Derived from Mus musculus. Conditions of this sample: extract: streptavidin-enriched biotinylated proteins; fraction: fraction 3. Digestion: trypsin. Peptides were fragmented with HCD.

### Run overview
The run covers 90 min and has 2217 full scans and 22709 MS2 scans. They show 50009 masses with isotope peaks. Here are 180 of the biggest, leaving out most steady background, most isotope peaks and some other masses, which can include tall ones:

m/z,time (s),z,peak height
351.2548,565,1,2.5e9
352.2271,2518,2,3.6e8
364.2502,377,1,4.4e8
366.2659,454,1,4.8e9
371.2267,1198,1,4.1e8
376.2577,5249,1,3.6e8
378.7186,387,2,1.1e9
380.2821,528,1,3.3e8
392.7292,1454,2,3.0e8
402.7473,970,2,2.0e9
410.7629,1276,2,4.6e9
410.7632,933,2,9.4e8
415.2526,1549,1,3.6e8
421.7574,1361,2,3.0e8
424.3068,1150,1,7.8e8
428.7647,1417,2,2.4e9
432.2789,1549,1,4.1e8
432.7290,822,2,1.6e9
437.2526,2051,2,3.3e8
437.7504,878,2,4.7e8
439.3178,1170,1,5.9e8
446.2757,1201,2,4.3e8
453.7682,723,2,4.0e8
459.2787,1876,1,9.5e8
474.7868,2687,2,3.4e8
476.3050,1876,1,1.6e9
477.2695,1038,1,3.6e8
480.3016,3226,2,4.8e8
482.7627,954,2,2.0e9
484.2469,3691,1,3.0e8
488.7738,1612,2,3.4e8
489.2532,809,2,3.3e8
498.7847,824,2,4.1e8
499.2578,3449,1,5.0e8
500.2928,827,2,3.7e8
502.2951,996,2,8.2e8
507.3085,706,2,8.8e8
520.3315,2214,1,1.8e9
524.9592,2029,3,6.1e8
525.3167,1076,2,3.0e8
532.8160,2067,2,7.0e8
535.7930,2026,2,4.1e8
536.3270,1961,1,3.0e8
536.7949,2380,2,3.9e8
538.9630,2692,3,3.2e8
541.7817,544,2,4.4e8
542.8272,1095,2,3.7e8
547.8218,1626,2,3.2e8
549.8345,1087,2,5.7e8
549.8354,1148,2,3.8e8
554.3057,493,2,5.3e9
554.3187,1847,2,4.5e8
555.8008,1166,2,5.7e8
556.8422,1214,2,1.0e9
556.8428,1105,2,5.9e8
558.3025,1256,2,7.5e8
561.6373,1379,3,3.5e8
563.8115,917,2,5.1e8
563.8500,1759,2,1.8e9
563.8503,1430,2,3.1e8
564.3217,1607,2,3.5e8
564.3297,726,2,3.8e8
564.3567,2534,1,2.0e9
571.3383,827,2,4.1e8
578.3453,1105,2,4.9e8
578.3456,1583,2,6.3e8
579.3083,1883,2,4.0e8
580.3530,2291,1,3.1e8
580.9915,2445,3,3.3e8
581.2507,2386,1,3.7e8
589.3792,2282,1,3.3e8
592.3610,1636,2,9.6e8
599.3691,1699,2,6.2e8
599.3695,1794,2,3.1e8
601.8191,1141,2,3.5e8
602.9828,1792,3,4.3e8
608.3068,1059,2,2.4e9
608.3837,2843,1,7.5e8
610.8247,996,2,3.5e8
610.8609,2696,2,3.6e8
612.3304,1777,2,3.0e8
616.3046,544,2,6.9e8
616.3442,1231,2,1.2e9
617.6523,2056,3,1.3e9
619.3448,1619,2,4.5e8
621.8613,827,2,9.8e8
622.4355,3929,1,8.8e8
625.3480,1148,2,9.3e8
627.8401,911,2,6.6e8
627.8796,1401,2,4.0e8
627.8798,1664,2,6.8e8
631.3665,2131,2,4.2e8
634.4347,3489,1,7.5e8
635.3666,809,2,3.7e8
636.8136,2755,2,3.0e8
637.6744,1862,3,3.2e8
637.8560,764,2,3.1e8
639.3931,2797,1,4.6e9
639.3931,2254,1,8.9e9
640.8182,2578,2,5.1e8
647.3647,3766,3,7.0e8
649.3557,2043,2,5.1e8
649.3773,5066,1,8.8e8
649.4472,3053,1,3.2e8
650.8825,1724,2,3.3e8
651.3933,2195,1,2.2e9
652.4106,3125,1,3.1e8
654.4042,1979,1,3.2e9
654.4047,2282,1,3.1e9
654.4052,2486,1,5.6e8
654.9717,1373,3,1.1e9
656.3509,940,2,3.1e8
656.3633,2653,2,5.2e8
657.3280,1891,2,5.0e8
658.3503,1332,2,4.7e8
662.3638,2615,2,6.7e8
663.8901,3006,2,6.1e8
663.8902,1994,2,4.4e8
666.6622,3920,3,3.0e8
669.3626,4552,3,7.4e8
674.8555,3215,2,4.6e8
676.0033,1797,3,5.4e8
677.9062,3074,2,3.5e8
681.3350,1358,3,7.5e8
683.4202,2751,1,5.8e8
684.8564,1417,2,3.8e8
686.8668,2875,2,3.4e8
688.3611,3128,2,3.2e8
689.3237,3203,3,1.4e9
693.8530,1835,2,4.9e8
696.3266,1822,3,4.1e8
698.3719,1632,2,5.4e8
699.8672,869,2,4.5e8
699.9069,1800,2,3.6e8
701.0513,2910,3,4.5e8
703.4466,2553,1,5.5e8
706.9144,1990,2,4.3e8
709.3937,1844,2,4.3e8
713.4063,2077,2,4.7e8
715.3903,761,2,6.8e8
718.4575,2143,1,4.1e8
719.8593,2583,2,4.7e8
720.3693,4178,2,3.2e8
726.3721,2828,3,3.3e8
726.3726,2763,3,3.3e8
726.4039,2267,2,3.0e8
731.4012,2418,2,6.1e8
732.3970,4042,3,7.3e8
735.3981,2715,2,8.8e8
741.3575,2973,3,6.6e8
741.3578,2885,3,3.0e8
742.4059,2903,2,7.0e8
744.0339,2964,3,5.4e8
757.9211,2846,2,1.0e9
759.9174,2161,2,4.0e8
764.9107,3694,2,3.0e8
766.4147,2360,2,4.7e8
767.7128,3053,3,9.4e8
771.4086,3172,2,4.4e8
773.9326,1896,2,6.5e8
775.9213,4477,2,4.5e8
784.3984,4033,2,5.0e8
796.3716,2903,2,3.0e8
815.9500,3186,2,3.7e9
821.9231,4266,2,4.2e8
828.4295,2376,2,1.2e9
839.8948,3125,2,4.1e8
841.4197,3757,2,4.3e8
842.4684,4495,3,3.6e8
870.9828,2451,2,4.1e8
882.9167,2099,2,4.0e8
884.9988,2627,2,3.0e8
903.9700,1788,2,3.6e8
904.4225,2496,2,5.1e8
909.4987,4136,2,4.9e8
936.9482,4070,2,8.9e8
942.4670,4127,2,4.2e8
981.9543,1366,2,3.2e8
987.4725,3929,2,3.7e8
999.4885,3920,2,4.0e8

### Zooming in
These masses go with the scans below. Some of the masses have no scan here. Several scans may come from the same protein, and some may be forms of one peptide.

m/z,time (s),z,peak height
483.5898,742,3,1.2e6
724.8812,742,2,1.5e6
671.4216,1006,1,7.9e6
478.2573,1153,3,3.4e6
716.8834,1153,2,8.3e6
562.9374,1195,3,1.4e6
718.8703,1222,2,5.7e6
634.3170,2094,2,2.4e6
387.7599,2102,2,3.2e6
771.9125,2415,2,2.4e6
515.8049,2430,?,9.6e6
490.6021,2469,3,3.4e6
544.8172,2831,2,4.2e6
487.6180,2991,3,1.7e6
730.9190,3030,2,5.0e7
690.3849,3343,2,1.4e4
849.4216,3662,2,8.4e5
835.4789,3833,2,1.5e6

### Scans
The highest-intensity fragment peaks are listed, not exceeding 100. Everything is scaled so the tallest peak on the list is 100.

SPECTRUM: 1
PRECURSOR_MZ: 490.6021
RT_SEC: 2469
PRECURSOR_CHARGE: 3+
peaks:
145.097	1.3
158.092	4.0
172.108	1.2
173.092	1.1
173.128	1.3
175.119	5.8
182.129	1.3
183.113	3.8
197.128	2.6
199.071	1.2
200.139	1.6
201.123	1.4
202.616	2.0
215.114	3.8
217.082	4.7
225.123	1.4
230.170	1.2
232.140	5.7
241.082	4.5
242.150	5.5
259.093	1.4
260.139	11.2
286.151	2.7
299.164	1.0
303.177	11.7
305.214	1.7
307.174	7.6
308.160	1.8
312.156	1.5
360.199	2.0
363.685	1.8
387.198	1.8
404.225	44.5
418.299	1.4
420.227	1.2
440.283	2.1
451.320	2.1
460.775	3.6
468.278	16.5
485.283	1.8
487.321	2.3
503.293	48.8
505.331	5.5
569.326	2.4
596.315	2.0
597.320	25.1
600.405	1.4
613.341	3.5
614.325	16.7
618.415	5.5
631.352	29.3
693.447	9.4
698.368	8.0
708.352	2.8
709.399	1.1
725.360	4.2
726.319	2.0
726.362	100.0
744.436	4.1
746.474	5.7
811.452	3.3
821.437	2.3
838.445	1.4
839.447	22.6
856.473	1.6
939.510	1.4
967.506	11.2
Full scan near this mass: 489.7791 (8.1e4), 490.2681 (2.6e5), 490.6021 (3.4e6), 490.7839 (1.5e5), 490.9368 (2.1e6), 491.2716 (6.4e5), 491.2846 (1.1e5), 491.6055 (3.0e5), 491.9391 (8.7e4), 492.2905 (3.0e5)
Match: (tmtpro)-YEELQVTAGR (0.99)
Peak identities: 175.119 [y1] | 232.140 [y2] | 303.177 [y3] | 404.225 [y4] | 202.616 [y4^2] | 503.293 [y5] | 631.352 [y6] | 744.436 [y7] | 468.278 [b1] | 597.320 [b2] | 726.362 [b3] | 839.447 [b4] | 967.506 [b5] | 158.092 [y1-NH3] | 215.114 [y2-NH3] | 286.151 [y3-NH3] | 387.198 [y4-NH3] | 485.283 [y5-H2O] | 613.341 [y6-H2O] | 614.325 [y6-NH3] | 307.174 [y6-H2O^2] | 708.352 [b3-H2O] | 821.437 [b4-H2O] | 440.283 [a1] | 569.326 [a2] | 698.368 [a3] | 811.452 [a4] | 939.510 [a5] | 145.097 [internal TA-CO] | 173.092 [internal TA] | 173.128 [internal VT-CO] | 183.113 [internal VT-H2O] | 201.123 [internal VT] | 241.082 [internal EE-H2O] | 242.150 [internal LQ] | 259.093 [internal EE] | 305.214 [tag ion]

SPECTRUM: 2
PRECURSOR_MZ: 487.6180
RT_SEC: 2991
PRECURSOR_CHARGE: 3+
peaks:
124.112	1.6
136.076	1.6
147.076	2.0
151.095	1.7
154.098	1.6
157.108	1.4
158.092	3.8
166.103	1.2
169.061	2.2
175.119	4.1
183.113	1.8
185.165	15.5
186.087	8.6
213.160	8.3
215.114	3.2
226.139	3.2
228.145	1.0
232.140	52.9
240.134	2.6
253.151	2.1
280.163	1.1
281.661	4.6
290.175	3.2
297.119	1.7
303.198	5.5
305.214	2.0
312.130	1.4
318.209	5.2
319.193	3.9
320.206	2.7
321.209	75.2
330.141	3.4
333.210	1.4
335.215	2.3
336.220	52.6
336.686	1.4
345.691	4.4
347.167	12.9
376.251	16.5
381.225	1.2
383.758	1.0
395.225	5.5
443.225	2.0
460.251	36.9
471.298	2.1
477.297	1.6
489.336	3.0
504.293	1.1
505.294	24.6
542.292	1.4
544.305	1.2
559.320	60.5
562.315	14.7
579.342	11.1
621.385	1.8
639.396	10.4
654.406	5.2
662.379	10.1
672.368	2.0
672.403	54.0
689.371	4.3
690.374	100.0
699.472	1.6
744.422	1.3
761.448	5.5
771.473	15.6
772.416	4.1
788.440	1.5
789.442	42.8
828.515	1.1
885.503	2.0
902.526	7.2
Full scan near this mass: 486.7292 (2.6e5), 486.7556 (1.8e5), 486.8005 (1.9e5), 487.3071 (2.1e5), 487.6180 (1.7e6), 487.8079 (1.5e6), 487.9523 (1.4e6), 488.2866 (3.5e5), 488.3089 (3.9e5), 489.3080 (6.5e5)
Match: (tmtpro)-AEGQVLVLDGR (0.99)
Peak identities: 175.119 [y1] | 232.140 [y2] | 347.167 [y3] | 460.251 [y4] | 559.320 [y5] | 280.163 [y5^2] | 672.403 [y6] | 771.473 [y7] | 376.251 [b1] | 505.294 [b2] | 562.315 [b3] | 690.374 [b4] | 789.442 [b5] | 902.526 [b6] | 157.108 [y1-H2O] | 158.092 [y1-NH3] | 215.114 [y2-NH3] | 330.141 [y3-NH3] | 443.225 [y4-NH3] | 542.292 [y5-NH3] | 544.305 [b3-H2O] | 672.368 [b4-H2O] | 772.416 [b5-NH3] | 885.503 [b6-NH3] | 477.297 [a2] | 662.379 [a4] | 761.448 [a5] | 185.165 [internal VL-CO] | 186.087 [internal GQ] | 213.160 [internal VL] | 305.214 [tag ion]

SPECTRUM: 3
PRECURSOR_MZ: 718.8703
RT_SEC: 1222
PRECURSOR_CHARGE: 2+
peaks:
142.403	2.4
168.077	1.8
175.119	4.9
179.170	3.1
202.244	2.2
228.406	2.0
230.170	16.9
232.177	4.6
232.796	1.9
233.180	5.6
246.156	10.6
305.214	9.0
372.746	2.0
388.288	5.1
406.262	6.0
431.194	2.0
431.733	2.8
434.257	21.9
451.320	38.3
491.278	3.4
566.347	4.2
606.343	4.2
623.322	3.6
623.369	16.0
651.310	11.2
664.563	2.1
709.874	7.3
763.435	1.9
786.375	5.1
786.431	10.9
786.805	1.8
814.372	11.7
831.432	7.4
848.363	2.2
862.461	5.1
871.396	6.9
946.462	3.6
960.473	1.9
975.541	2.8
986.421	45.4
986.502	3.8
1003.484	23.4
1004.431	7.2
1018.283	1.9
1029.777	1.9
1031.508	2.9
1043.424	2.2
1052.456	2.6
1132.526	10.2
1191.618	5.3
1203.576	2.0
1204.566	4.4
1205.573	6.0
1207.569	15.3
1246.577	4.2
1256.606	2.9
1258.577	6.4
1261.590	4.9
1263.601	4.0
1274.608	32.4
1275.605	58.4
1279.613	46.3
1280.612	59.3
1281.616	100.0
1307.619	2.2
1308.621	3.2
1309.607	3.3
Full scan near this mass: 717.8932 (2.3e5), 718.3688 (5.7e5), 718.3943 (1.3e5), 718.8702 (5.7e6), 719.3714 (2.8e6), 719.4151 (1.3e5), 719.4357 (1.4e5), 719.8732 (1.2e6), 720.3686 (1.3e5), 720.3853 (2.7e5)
Match: (tmtpro)-EGC(cam)YGDK(tmtpro) (0.99)
Peak identities: 451.320 [y1] | 566.347 [y2] | 623.369 [y3] | 786.431 [y4] | 946.462 [y5] | 1003.484 [y6] | 434.257 [b1] | 491.278 [b2] | 651.310 [b3] | 814.372 [b4] | 871.396 [b5] | 986.421 [b6] | 606.343 [y3-NH3] | 406.262 [a1] | 786.375 [a4] | 305.214 [tag ion]

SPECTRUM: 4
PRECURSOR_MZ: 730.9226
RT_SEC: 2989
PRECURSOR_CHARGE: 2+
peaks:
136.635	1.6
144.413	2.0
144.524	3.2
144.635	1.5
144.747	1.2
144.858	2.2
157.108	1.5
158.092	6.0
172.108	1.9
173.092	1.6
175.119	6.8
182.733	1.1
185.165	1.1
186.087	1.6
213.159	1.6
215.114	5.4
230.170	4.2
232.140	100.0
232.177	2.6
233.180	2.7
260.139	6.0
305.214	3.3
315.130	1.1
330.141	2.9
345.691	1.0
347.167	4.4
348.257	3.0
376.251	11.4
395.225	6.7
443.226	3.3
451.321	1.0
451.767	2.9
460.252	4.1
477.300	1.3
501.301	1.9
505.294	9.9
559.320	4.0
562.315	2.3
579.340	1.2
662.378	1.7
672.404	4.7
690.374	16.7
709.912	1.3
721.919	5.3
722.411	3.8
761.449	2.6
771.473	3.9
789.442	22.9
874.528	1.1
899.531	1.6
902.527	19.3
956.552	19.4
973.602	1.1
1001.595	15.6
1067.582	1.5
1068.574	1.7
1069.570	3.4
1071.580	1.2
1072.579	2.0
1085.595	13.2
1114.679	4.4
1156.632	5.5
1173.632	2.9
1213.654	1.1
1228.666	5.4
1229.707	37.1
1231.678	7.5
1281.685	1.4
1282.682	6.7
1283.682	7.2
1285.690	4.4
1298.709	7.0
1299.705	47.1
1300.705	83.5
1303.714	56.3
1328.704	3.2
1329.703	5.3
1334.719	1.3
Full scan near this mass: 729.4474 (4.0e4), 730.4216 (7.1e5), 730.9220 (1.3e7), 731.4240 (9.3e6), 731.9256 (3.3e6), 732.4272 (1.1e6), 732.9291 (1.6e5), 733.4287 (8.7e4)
The same neutral mass as scan 2, in a different charge state and at about the same time. The peaks in common include that scan's b6, y1, y2, y3, y4, y5, y6 and y7.
Match: (tmtpro)-AEGQVLVLDGR (0.99)
Peak identities: 175.119 [y1] | 232.140 [y2] | 347.167 [y3] | 460.252 [y4] | 559.320 [y5] | 672.404 [y6] | 771.473 [y7] | 899.531 [y8] | 956.552 [y9] | 1085.595 [y10] | 376.251 [b1] | 505.294 [b2] | 562.315 [b3] | 690.374 [b4] | 789.442 [b5] | 902.527 [b6] | 1001.595 [b7] | 1114.679 [b8] | 1229.707 [b9] | 157.108 [y1-H2O] | 158.092 [y1-NH3] | 215.114 [y2-NH3] | 330.141 [y3-NH3] | 443.226 [y4-NH3] | 1067.582 [y10-H2O] | 1068.574 [y10-NH3] | 348.257 [a1] | 477.300 [a2] | 662.378 [a4] | 761.449 [a5] | 874.528 [a6] | 973.602 [a7] | 721.919 [p-H2O^2] | 722.411 [p-NH3^2] | 185.165 [internal VL-CO] | 186.087 [internal GQ] | 213.159 [internal VL] | 315.130 [internal EGQ] | 305.214 [tag ion]

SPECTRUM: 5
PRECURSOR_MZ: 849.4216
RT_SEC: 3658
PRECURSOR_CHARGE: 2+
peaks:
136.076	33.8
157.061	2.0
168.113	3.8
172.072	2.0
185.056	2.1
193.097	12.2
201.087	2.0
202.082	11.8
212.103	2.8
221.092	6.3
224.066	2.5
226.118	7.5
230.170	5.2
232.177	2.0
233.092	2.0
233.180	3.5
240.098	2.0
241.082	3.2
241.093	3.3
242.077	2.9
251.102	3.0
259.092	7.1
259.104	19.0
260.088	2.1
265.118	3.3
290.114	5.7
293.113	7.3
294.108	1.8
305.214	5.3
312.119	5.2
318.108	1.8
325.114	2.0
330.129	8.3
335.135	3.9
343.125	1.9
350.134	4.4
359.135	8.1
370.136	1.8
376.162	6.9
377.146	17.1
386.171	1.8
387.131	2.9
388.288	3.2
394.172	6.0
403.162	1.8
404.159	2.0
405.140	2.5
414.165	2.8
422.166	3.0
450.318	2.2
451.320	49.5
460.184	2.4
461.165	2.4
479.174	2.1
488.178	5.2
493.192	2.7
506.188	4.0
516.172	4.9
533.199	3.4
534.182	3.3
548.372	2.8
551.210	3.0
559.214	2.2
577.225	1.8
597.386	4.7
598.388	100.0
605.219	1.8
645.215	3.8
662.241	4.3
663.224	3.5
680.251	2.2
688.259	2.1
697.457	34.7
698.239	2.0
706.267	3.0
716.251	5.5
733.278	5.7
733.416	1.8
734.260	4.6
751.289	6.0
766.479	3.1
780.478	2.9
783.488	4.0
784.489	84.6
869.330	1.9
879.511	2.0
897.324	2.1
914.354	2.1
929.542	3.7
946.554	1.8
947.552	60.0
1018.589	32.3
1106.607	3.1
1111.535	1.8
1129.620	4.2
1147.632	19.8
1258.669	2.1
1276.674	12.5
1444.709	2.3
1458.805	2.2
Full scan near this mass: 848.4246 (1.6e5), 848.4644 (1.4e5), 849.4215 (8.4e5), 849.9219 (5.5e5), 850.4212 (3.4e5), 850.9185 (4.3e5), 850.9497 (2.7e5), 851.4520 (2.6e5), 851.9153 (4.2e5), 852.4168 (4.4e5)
Match: SNGYEEAYSVFK(tmtpro) (0.99)
Peak identities: 451.320 [y1] | 598.388 [y2] | 697.457 [y3] | 784.489 [y4] | 947.552 [y5] | 1018.589 [y6] | 1147.632 [y7] | 1276.674 [y8] | 202.082 [b2] | 259.104 [b3] | 422.166 [b4] | 551.210 [b5] | 680.251 [b6] | 751.289 [b7] | 914.354 [b8] | 766.479 [y4-H2O] | 929.542 [y5-H2O] | 1129.620 [y7-H2O] | 1258.669 [y8-H2O] | 185.056 [b2-NH3] | 241.093 [b3-H2O] | 242.077 [b3-NH3] | 404.159 [b4-H2O] | 405.140 [b4-NH3] | 533.199 [b5-H2O] | 534.182 [b5-NH3] | 662.241 [b6-H2O] | 663.224 [b6-NH3] | 733.278 [b7-H2O] | 734.260 [b7-NH3] | 897.324 [b8-NH3] | 394.172 [a4] | 172.072 [internal NG] | 193.097 [internal GY-CO] | 201.087 [internal EA] | 221.092 [internal GY] | 233.092 [internal YS-H2O] | 241.082 [internal EE-H2O] | 251.102 [internal YS] | 259.092 [internal EE] | 265.118 [internal YE-CO] | 293.113 [internal YE] | 312.119 [internal EEA-H2O] | 330.129 [internal EEA] | 335.135 [internal NGY] | 350.134 [internal GYE] | 479.174 [internal GYEE] | 493.192 [internal YEEA] | 136.076 [immonium Y] | 305.214 [tag ion]

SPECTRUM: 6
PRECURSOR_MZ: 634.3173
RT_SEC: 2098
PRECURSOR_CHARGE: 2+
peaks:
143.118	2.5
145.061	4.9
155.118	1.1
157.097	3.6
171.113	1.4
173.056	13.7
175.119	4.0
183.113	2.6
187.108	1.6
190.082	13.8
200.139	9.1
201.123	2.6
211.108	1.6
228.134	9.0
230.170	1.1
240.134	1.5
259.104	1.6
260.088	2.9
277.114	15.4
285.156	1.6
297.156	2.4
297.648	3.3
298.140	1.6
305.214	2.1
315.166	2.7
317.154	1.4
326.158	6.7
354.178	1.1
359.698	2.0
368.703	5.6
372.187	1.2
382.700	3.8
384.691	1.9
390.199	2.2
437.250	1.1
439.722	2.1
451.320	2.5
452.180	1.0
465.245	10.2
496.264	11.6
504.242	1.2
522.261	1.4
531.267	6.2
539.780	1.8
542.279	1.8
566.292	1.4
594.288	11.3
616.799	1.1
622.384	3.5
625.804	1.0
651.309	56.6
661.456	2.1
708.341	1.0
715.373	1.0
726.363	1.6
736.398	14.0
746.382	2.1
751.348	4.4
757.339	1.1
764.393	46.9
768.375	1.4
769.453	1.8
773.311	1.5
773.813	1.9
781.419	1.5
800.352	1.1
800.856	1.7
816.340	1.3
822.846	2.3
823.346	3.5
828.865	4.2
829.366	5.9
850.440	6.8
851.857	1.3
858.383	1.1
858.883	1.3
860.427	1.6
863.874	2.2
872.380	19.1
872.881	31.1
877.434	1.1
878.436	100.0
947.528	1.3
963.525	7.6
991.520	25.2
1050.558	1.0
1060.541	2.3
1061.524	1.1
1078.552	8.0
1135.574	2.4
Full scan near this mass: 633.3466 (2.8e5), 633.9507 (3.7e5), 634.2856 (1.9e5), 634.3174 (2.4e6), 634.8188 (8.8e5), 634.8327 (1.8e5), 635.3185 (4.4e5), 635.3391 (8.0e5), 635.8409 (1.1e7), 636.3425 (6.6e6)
Match: (tmtpro)-C(cam)EGINISGN (0.99)
Peak identities: 190.082 [y2] | 277.114 [y3] | 390.199 [y4] | 504.242 [y5] | 465.245 [b1] | 594.288 [b2] | 651.309 [b3] | 764.393 [b4] | 878.436 [b5] | 991.520 [b6] | 1078.552 [b7] | 1135.574 [b8] | 173.056 [y2-NH3] | 259.104 [y3-H2O] | 260.088 [y3-NH3] | 372.187 [y4-H2O] | 746.382 [b4-H2O] | 860.427 [b5-H2O] | 1060.541 [b7-H2O] | 1061.524 [b7-NH3] | 437.250 [a1] | 566.292 [a2] | 736.398 [a4] | 850.440 [a5] | 963.525 [a6] | 1050.558 [a7] | 625.804 [p-NH3^2] | 143.118 [internal GI-CO] | 145.061 [internal SG] | 171.113 [internal GI] | 183.113 [internal IS-H2O] | 200.139 [internal IN-CO] | 201.123 [internal IS] | 228.134 [internal IN] | 285.156 [internal GIN] | 297.156 [internal NIS-H2O] | 315.166 [internal NIS] | 305.214 [tag ion]

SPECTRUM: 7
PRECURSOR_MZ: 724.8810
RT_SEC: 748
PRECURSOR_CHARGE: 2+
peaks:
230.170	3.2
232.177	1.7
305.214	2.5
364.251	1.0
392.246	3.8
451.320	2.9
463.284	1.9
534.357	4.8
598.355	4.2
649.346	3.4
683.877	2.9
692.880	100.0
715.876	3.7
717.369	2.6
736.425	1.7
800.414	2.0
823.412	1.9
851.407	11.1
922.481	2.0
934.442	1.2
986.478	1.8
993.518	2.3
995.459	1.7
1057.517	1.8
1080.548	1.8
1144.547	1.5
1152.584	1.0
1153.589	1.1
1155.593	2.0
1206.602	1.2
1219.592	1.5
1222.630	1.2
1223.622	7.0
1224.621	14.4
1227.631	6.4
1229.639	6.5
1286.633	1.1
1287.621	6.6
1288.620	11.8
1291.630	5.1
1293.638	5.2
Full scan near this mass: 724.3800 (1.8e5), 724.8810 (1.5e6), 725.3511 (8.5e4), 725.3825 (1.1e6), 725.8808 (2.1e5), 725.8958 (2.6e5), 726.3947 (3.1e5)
Match: (tmtpro)-SAGESDM(ox)K(tmtpro) (0.99)
Peak identities: 451.320 [y1] | 598.355 [y2] | 800.414 [y4] | 986.478 [y6] | 1057.517 [y7] | 392.246 [b1] | 463.284 [b2] | 649.346 [b4] | 851.407 [b6] | 534.357 [y2-CH4SO] | 922.481 [y6-CH4SO] | 993.518 [y7-CH4SO] | 934.442 [b7-CH4SO] | 364.251 [a1] | 823.412 [a6] | 692.880 [p-CH4SO^2] | 715.876 [p-H2O^2] | 305.214 [tag ion]

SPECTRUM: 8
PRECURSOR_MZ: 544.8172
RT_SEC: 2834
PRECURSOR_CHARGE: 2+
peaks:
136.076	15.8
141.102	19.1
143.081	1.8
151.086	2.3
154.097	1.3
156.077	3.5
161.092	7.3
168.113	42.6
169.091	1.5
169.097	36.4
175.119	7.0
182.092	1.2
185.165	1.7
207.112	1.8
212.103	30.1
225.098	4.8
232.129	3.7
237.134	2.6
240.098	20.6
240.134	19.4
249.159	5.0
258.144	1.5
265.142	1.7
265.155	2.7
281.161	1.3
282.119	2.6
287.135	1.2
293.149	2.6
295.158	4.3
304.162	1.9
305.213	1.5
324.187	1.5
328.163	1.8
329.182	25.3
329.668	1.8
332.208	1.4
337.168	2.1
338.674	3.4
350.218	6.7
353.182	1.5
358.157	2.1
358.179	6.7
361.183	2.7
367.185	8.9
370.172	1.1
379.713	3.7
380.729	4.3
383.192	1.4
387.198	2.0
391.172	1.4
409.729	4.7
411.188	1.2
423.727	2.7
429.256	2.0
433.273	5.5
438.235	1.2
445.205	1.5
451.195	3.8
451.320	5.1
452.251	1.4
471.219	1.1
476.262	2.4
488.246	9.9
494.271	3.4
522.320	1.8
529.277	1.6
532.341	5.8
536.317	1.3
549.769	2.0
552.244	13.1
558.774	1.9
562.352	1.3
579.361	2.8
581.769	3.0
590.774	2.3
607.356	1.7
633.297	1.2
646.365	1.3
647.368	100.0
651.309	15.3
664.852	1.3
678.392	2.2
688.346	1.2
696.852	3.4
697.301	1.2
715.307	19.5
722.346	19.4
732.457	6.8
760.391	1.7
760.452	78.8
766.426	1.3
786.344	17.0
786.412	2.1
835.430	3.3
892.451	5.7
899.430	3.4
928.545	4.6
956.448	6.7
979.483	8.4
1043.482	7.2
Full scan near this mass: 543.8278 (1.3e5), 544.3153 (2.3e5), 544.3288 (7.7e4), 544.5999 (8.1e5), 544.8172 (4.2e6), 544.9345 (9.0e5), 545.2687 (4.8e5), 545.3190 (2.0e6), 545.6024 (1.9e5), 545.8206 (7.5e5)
Match: (tmtpro)-GAVDIPAAA (0.99)
Peak identities: 161.092 [y2] | 232.129 [y3] | 329.182 [y4] | 433.273 [b2] | 532.341 [b3] | 647.368 [b4] | 760.452 [b5] | 928.545 [b7] | 143.081 [y2-H2O] | 732.457 [a5] | 240.134 [internal PAA] | 305.213 [tag ion]

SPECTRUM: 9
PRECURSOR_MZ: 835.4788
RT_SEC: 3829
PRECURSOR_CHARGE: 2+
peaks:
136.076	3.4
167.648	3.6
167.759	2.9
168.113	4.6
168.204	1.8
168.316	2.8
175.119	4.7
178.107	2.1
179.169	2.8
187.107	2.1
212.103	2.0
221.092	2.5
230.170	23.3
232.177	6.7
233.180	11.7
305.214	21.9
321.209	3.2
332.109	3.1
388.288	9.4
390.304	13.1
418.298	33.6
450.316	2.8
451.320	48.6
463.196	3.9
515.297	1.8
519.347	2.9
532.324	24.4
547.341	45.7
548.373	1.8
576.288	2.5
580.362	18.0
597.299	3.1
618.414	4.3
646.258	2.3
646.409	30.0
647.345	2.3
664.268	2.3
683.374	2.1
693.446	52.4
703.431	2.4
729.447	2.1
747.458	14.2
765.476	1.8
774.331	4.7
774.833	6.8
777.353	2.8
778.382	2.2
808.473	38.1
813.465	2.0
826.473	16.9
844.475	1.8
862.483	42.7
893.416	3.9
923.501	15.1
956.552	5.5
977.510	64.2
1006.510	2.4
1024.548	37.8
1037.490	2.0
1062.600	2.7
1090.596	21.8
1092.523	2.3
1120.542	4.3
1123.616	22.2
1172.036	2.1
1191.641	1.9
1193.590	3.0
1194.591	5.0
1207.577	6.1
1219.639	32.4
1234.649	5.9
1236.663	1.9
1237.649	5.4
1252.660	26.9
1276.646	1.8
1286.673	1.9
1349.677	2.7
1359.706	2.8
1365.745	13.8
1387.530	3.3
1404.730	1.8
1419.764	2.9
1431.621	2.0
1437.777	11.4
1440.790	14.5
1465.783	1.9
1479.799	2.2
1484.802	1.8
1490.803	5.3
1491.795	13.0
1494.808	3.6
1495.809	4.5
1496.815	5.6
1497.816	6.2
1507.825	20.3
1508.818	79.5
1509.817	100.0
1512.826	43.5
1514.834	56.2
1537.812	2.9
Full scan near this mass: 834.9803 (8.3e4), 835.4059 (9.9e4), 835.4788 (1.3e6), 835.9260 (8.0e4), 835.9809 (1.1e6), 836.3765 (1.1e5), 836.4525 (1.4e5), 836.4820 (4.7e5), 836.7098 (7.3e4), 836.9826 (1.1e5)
Match: (tmtpro)-LEVTDDLEK(tmtpro) (0.99)
Peak identities: 451.320 [y1] | 580.362 [y2] | 693.446 [y3] | 808.473 [y4] | 923.501 [y5] | 1024.548 [y6] | 1123.616 [y7] | 1252.660 [y8] | 418.298 [b1] | 547.341 [b2] | 646.409 [b3] | 747.458 [b4] | 862.483 [b5] | 977.510 [b6] | 1090.596 [b7] | 1219.639 [b8] | 1234.649 [y8-H2O] | 729.447 [b4-H2O] | 844.475 [b5-H2O] | 390.304 [a1] | 519.347 [a2] | 618.414 [a3] | 1062.600 [a7] | 1191.641 [a8] | 826.473 [p-H2O^2] | 332.109 [internal TDD] | 305.214 [tag ion]

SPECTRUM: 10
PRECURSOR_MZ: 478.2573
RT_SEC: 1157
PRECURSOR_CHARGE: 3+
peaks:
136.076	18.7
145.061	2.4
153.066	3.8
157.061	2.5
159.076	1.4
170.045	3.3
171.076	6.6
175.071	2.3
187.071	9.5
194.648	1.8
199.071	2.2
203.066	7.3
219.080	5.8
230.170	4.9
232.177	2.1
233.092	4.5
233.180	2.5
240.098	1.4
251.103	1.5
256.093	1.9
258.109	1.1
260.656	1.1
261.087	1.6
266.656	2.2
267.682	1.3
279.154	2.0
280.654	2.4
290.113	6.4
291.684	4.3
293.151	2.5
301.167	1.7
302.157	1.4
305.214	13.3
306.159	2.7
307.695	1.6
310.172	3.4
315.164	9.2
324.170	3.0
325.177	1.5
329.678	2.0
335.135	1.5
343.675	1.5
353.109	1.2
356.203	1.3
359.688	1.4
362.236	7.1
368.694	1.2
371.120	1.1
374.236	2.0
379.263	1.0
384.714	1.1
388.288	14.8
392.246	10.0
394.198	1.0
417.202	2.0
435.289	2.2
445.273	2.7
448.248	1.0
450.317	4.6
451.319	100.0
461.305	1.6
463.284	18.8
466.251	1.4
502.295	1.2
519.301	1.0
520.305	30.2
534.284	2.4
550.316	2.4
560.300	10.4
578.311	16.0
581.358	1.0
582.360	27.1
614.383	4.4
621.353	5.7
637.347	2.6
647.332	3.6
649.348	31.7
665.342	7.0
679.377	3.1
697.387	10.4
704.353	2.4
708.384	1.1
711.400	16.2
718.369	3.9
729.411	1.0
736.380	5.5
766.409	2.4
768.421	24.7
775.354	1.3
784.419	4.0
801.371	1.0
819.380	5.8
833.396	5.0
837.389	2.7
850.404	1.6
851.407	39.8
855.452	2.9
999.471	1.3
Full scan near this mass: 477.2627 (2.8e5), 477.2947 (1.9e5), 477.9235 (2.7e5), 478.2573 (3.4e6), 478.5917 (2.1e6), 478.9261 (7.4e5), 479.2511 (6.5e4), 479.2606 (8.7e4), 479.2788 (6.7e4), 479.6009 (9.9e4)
Relative to scan 7, this peptide measures about 16.00 Da lighter. Shared peaks include that scan's b1, b2, b4, b6 and y1. Moved by the same mass: that scan's y2 to 582.360, y4 to 784.419.
Match: (tmtpro)-SAGESDMK(tmtpro) (0.99)
Peak identities: 451.319 [y1] | 582.360 [y2] | 291.684 [y2^2] | 697.387 [y3] | 784.419 [y4] | 392.246 [b1] | 463.284 [b2] | 520.305 [b3] | 649.348 [b4] | 736.380 [b5] | 851.407 [b6] | 679.377 [y3-H2O] | 766.409 [y4-H2O] | 445.273 [b2-H2O] | 502.295 [b3-H2O] | 718.369 [b5-H2O] | 833.396 [b6-H2O] | 435.289 [a2] | 621.353 [a4] | 708.384 [a5] | 159.076 [internal GE-CO] | 175.071 [internal SD-CO] | 187.071 [internal GE] | 203.066 [internal SD] | 240.098 [internal AGE-H2O] | 258.109 [internal AGE] | 305.214 [tag ion]

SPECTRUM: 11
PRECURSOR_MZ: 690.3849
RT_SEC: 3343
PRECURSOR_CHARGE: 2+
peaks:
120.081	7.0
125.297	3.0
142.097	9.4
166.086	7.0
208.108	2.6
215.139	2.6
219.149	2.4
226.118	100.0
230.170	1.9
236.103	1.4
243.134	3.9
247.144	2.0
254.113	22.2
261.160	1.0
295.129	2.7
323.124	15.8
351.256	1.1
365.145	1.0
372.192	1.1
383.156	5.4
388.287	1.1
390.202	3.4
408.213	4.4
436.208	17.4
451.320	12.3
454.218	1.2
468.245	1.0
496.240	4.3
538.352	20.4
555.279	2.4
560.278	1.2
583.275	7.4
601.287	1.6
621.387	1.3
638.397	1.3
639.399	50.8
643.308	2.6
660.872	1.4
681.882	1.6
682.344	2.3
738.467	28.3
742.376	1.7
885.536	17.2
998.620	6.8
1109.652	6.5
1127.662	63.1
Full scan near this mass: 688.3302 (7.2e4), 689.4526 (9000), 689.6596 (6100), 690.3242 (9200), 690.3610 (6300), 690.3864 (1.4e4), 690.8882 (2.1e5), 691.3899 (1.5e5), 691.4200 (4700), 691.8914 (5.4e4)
Match: none found

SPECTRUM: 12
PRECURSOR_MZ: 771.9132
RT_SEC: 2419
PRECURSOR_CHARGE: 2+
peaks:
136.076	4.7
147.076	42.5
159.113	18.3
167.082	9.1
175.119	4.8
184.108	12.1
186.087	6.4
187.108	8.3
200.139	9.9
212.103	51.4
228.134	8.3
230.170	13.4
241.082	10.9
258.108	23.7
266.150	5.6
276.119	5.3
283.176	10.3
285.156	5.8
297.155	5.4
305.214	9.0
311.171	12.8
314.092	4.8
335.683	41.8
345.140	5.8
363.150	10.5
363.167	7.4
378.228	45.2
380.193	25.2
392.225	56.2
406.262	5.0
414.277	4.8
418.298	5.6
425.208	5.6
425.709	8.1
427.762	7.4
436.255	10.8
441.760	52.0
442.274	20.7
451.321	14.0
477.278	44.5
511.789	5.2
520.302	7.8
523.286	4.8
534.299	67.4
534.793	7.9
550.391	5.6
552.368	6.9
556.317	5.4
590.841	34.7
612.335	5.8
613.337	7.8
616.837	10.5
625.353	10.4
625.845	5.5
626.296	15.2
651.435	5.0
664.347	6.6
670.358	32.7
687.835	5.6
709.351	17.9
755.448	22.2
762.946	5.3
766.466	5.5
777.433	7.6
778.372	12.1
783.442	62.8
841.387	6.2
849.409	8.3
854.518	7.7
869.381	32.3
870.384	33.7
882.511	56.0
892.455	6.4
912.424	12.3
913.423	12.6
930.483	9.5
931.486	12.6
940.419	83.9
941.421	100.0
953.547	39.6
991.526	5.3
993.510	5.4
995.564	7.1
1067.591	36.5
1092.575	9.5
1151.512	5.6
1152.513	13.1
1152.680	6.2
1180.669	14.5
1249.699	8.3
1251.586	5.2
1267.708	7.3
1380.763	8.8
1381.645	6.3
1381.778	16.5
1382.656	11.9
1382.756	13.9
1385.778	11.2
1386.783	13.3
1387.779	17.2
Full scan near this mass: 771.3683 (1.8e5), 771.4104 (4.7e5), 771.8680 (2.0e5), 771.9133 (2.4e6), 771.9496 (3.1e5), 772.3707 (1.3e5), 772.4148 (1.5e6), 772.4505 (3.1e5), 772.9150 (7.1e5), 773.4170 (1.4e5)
Match: (tmtpro)-HGGGGIVANLSEQ (0.99)
Peak identities: 147.076 [y1] | 276.119 [y2] | 363.150 [y3] | 930.483 [y9] | 442.274 [b1] | 556.317 [b3] | 613.337 [b4] | 670.358 [b5] | 783.442 [b6] | 392.225 [b6^2] | 882.511 [b7] | 441.760 [b7^2] | 953.547 [b8] | 477.278 [b8^2] | 1067.591 [b9] | 534.299 [b9^2] | 1180.669 [b10] | 590.841 [b10^2] | 1267.708 [b11] | 258.108 [y2-H2O] | 345.140 [y3-H2O] | 1249.699 [b11-H2O] | 625.353 [b11-H2O^2] | 625.845 [b11-NH3^2] | 414.277 [a1] | 755.448 [a6] | 854.518 [a7] | 1152.680 [a10] | 228.134 [internal GGI] | 285.156 [internal VAN] | 305.214 [tag ion]

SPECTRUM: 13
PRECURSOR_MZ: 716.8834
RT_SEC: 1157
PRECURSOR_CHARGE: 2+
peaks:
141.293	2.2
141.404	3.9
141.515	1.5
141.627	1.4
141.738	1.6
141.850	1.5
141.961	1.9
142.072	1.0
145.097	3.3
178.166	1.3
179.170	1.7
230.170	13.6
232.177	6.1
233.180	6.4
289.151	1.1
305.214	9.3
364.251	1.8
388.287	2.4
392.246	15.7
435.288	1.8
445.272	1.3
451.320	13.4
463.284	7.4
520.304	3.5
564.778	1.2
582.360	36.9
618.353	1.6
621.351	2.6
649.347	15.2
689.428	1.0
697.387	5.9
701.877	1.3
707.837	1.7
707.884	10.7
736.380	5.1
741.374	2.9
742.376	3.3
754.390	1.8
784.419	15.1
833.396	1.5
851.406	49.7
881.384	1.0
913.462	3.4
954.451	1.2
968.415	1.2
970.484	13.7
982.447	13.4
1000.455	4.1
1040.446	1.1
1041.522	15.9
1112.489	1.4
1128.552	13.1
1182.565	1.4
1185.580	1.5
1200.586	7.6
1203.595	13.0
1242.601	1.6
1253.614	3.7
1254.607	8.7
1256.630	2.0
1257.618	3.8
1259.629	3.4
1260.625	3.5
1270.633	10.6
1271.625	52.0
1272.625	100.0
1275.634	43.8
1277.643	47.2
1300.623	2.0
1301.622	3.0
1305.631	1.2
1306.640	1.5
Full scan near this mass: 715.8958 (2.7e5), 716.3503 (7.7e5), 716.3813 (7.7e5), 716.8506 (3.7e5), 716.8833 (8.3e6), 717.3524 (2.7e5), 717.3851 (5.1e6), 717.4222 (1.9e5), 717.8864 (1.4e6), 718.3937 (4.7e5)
The same neutral mass as scan 10, at another charge and at about the same time. Shared peaks include scan 10's b3, b4, b5, b6, y1, y2, y3 and y4.
Match: (tmtpro)-SAGESDMK(tmtpro) (0.99)
Peak identities: 451.320 [y1] | 582.360 [y2] | 697.387 [y3] | 784.419 [y4] | 913.462 [y5] | 970.484 [y6] | 1041.522 [y7] | 392.246 [b1] | 463.284 [b2] | 520.304 [b3] | 649.347 [b4] | 736.380 [b5] | 851.406 [b6] | 982.447 [b7] | 445.272 [b2-H2O] | 833.396 [b6-H2O] | 364.251 [a1] | 435.288 [a2] | 621.351 [a4] | 954.451 [a7] | 707.884 [p-H2O^2] | 305.214 [tag ion]

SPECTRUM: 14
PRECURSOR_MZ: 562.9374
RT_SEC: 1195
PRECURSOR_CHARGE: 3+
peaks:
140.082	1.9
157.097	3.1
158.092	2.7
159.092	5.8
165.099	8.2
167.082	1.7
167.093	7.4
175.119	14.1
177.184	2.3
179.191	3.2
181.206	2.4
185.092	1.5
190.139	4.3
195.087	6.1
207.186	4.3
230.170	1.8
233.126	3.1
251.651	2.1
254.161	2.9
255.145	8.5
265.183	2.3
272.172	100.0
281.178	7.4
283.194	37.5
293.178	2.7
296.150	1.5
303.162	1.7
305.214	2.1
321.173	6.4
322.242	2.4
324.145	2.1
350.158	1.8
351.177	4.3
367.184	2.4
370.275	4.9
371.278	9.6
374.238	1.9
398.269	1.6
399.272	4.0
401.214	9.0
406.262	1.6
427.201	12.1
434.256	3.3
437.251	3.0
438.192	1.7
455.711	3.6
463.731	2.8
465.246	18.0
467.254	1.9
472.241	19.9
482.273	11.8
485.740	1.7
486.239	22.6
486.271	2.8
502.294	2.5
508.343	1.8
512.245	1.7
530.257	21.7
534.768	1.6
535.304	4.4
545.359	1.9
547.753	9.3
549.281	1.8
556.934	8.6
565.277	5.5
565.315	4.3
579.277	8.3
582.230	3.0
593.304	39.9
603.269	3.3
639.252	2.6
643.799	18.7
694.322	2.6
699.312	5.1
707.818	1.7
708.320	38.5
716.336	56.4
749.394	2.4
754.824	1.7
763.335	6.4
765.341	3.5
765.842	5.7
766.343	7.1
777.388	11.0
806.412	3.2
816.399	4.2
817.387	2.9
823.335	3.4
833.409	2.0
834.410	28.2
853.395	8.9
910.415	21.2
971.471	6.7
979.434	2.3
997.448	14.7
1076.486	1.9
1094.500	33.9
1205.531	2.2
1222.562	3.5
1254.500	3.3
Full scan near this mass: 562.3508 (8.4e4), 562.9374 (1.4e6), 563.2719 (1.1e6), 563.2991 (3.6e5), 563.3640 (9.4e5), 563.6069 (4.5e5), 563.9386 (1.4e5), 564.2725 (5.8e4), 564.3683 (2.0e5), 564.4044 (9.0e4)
Match: (tmtpro)-C(cam)QPSGHWEEPR (0.99)
Peak identities: 175.119 [y1] | 272.172 [y2] | 401.214 [y3] | 530.257 [y4] | 716.336 [y5] | 853.395 [y6] | 427.201 [y6^2] | 910.415 [y7] | 455.711 [y7^2] | 997.448 [y8] | 1094.500 [y9] | 547.753 [y9^2] | 1222.562 [y10] | 465.246 [b1] | 593.304 [b2] | 777.388 [b4] | 834.410 [b5] | 971.471 [b6] | 486.239 [b6^2] | 579.277 [b7^2] | 643.799 [b8^2] | 708.320 [b9^2] | 158.092 [y1-NH3] | 254.161 [y2-H2O] | 255.145 [y2-NH3] | 512.245 [y4-H2O] | 699.312 [y5-NH3] | 350.158 [y5-NH3^2] | 979.434 [y8-H2O] | 1076.486 [y9-H2O] | 1205.531 [y10-NH3] | 603.269 [y10-NH3^2] | 816.399 [b5-H2O] | 817.387 [b5-NH3] | 437.251 [a1] | 565.315 [a2] | 749.394 [a4] | 806.412 [a5] | 556.934 [p-H2O^3] | 157.097 [internal PS-CO] | 167.082 [internal PS-H2O] | 167.093 [internal GH-CO] | 185.092 [internal PS] | 195.087 [internal GH] | 296.150 [internal HW-CO] | 324.145 [internal HW] | 582.230 [internal HWEE] | 159.092 [immonium W] | 305.214 [tag ion]

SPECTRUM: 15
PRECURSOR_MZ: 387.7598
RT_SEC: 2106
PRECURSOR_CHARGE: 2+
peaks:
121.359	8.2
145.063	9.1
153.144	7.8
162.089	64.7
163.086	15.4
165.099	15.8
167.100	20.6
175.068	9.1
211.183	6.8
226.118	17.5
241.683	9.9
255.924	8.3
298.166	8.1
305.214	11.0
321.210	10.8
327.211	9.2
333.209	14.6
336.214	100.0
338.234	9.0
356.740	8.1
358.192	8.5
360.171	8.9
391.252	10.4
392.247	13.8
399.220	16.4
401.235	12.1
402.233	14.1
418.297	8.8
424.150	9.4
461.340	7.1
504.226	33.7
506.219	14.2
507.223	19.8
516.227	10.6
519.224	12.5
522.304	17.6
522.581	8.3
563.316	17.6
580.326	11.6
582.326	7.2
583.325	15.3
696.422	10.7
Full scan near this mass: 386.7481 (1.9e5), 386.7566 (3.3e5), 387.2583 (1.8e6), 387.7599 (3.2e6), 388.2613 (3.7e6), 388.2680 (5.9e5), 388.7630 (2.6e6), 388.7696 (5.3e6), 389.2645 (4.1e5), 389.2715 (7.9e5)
Match: unidentified

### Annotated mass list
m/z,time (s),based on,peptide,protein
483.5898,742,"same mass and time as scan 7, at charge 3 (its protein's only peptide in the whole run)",(tmtpro)-SAGESDM(ox)K(tmtpro),Elovl5 (rests on one peptide)
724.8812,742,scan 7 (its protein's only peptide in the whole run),(tmtpro)-SAGESDM(ox)K(tmtpro),Elovl5 (rests on one peptide)
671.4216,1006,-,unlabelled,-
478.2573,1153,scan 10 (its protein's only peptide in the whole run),(tmtpro)-SAGESDMK(tmtpro),Elovl5 (rests on one peptide)
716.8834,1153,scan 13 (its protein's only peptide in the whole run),(tmtpro)-SAGESDMK(tmtpro),Elovl5 (rests on one peptide)
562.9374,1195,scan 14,(tmtpro)-C(cam)QPSGHWEEPR,Acan
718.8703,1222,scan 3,(tmtpro)-EGC(cam)YGDK(tmtpro),Acan
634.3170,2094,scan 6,(tmtpro)-C(cam)EGINISGN,Rpl13a
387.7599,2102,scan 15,unlabelled,-
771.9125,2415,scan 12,(tmtpro)-HGGGGIVANLSEQ,Ppp1r7
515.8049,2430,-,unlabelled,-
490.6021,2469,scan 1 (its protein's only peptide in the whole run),(tmtpro)-YEELQVTAGR,"KRT6A of Homo sapiens (or a close relative), a contaminant (rests on one peptide)"
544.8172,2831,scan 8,(tmtpro)-GAVDIPAAA,Atic
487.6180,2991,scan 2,(tmtpro)-AEGQVLVLDGR,Rpl13a
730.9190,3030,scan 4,(tmtpro)-AEGQVLVLDGR,Rpl13a
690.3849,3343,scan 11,unlabelled,-
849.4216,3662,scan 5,SNGYEEAYSVFK(tmtpro),Pafah1b1
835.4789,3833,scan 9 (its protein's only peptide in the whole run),(tmtpro)-LEVTDDLEK(tmtpro),Ppm1a (rests on one peptide)

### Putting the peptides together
- Scans 2, 4 and 6: 2 peptides of Large ribosomal subunit protein uL13 (Rpl13a, P19253). These scans cover residues 2-12 and 38-46 of its 203 residues.
- Scans 3 and 14: 2 peptides of Aggrecan core protein (Acan, Q61282). These scans cover residues 218-224 and 2092-2102 of its 2132 residues.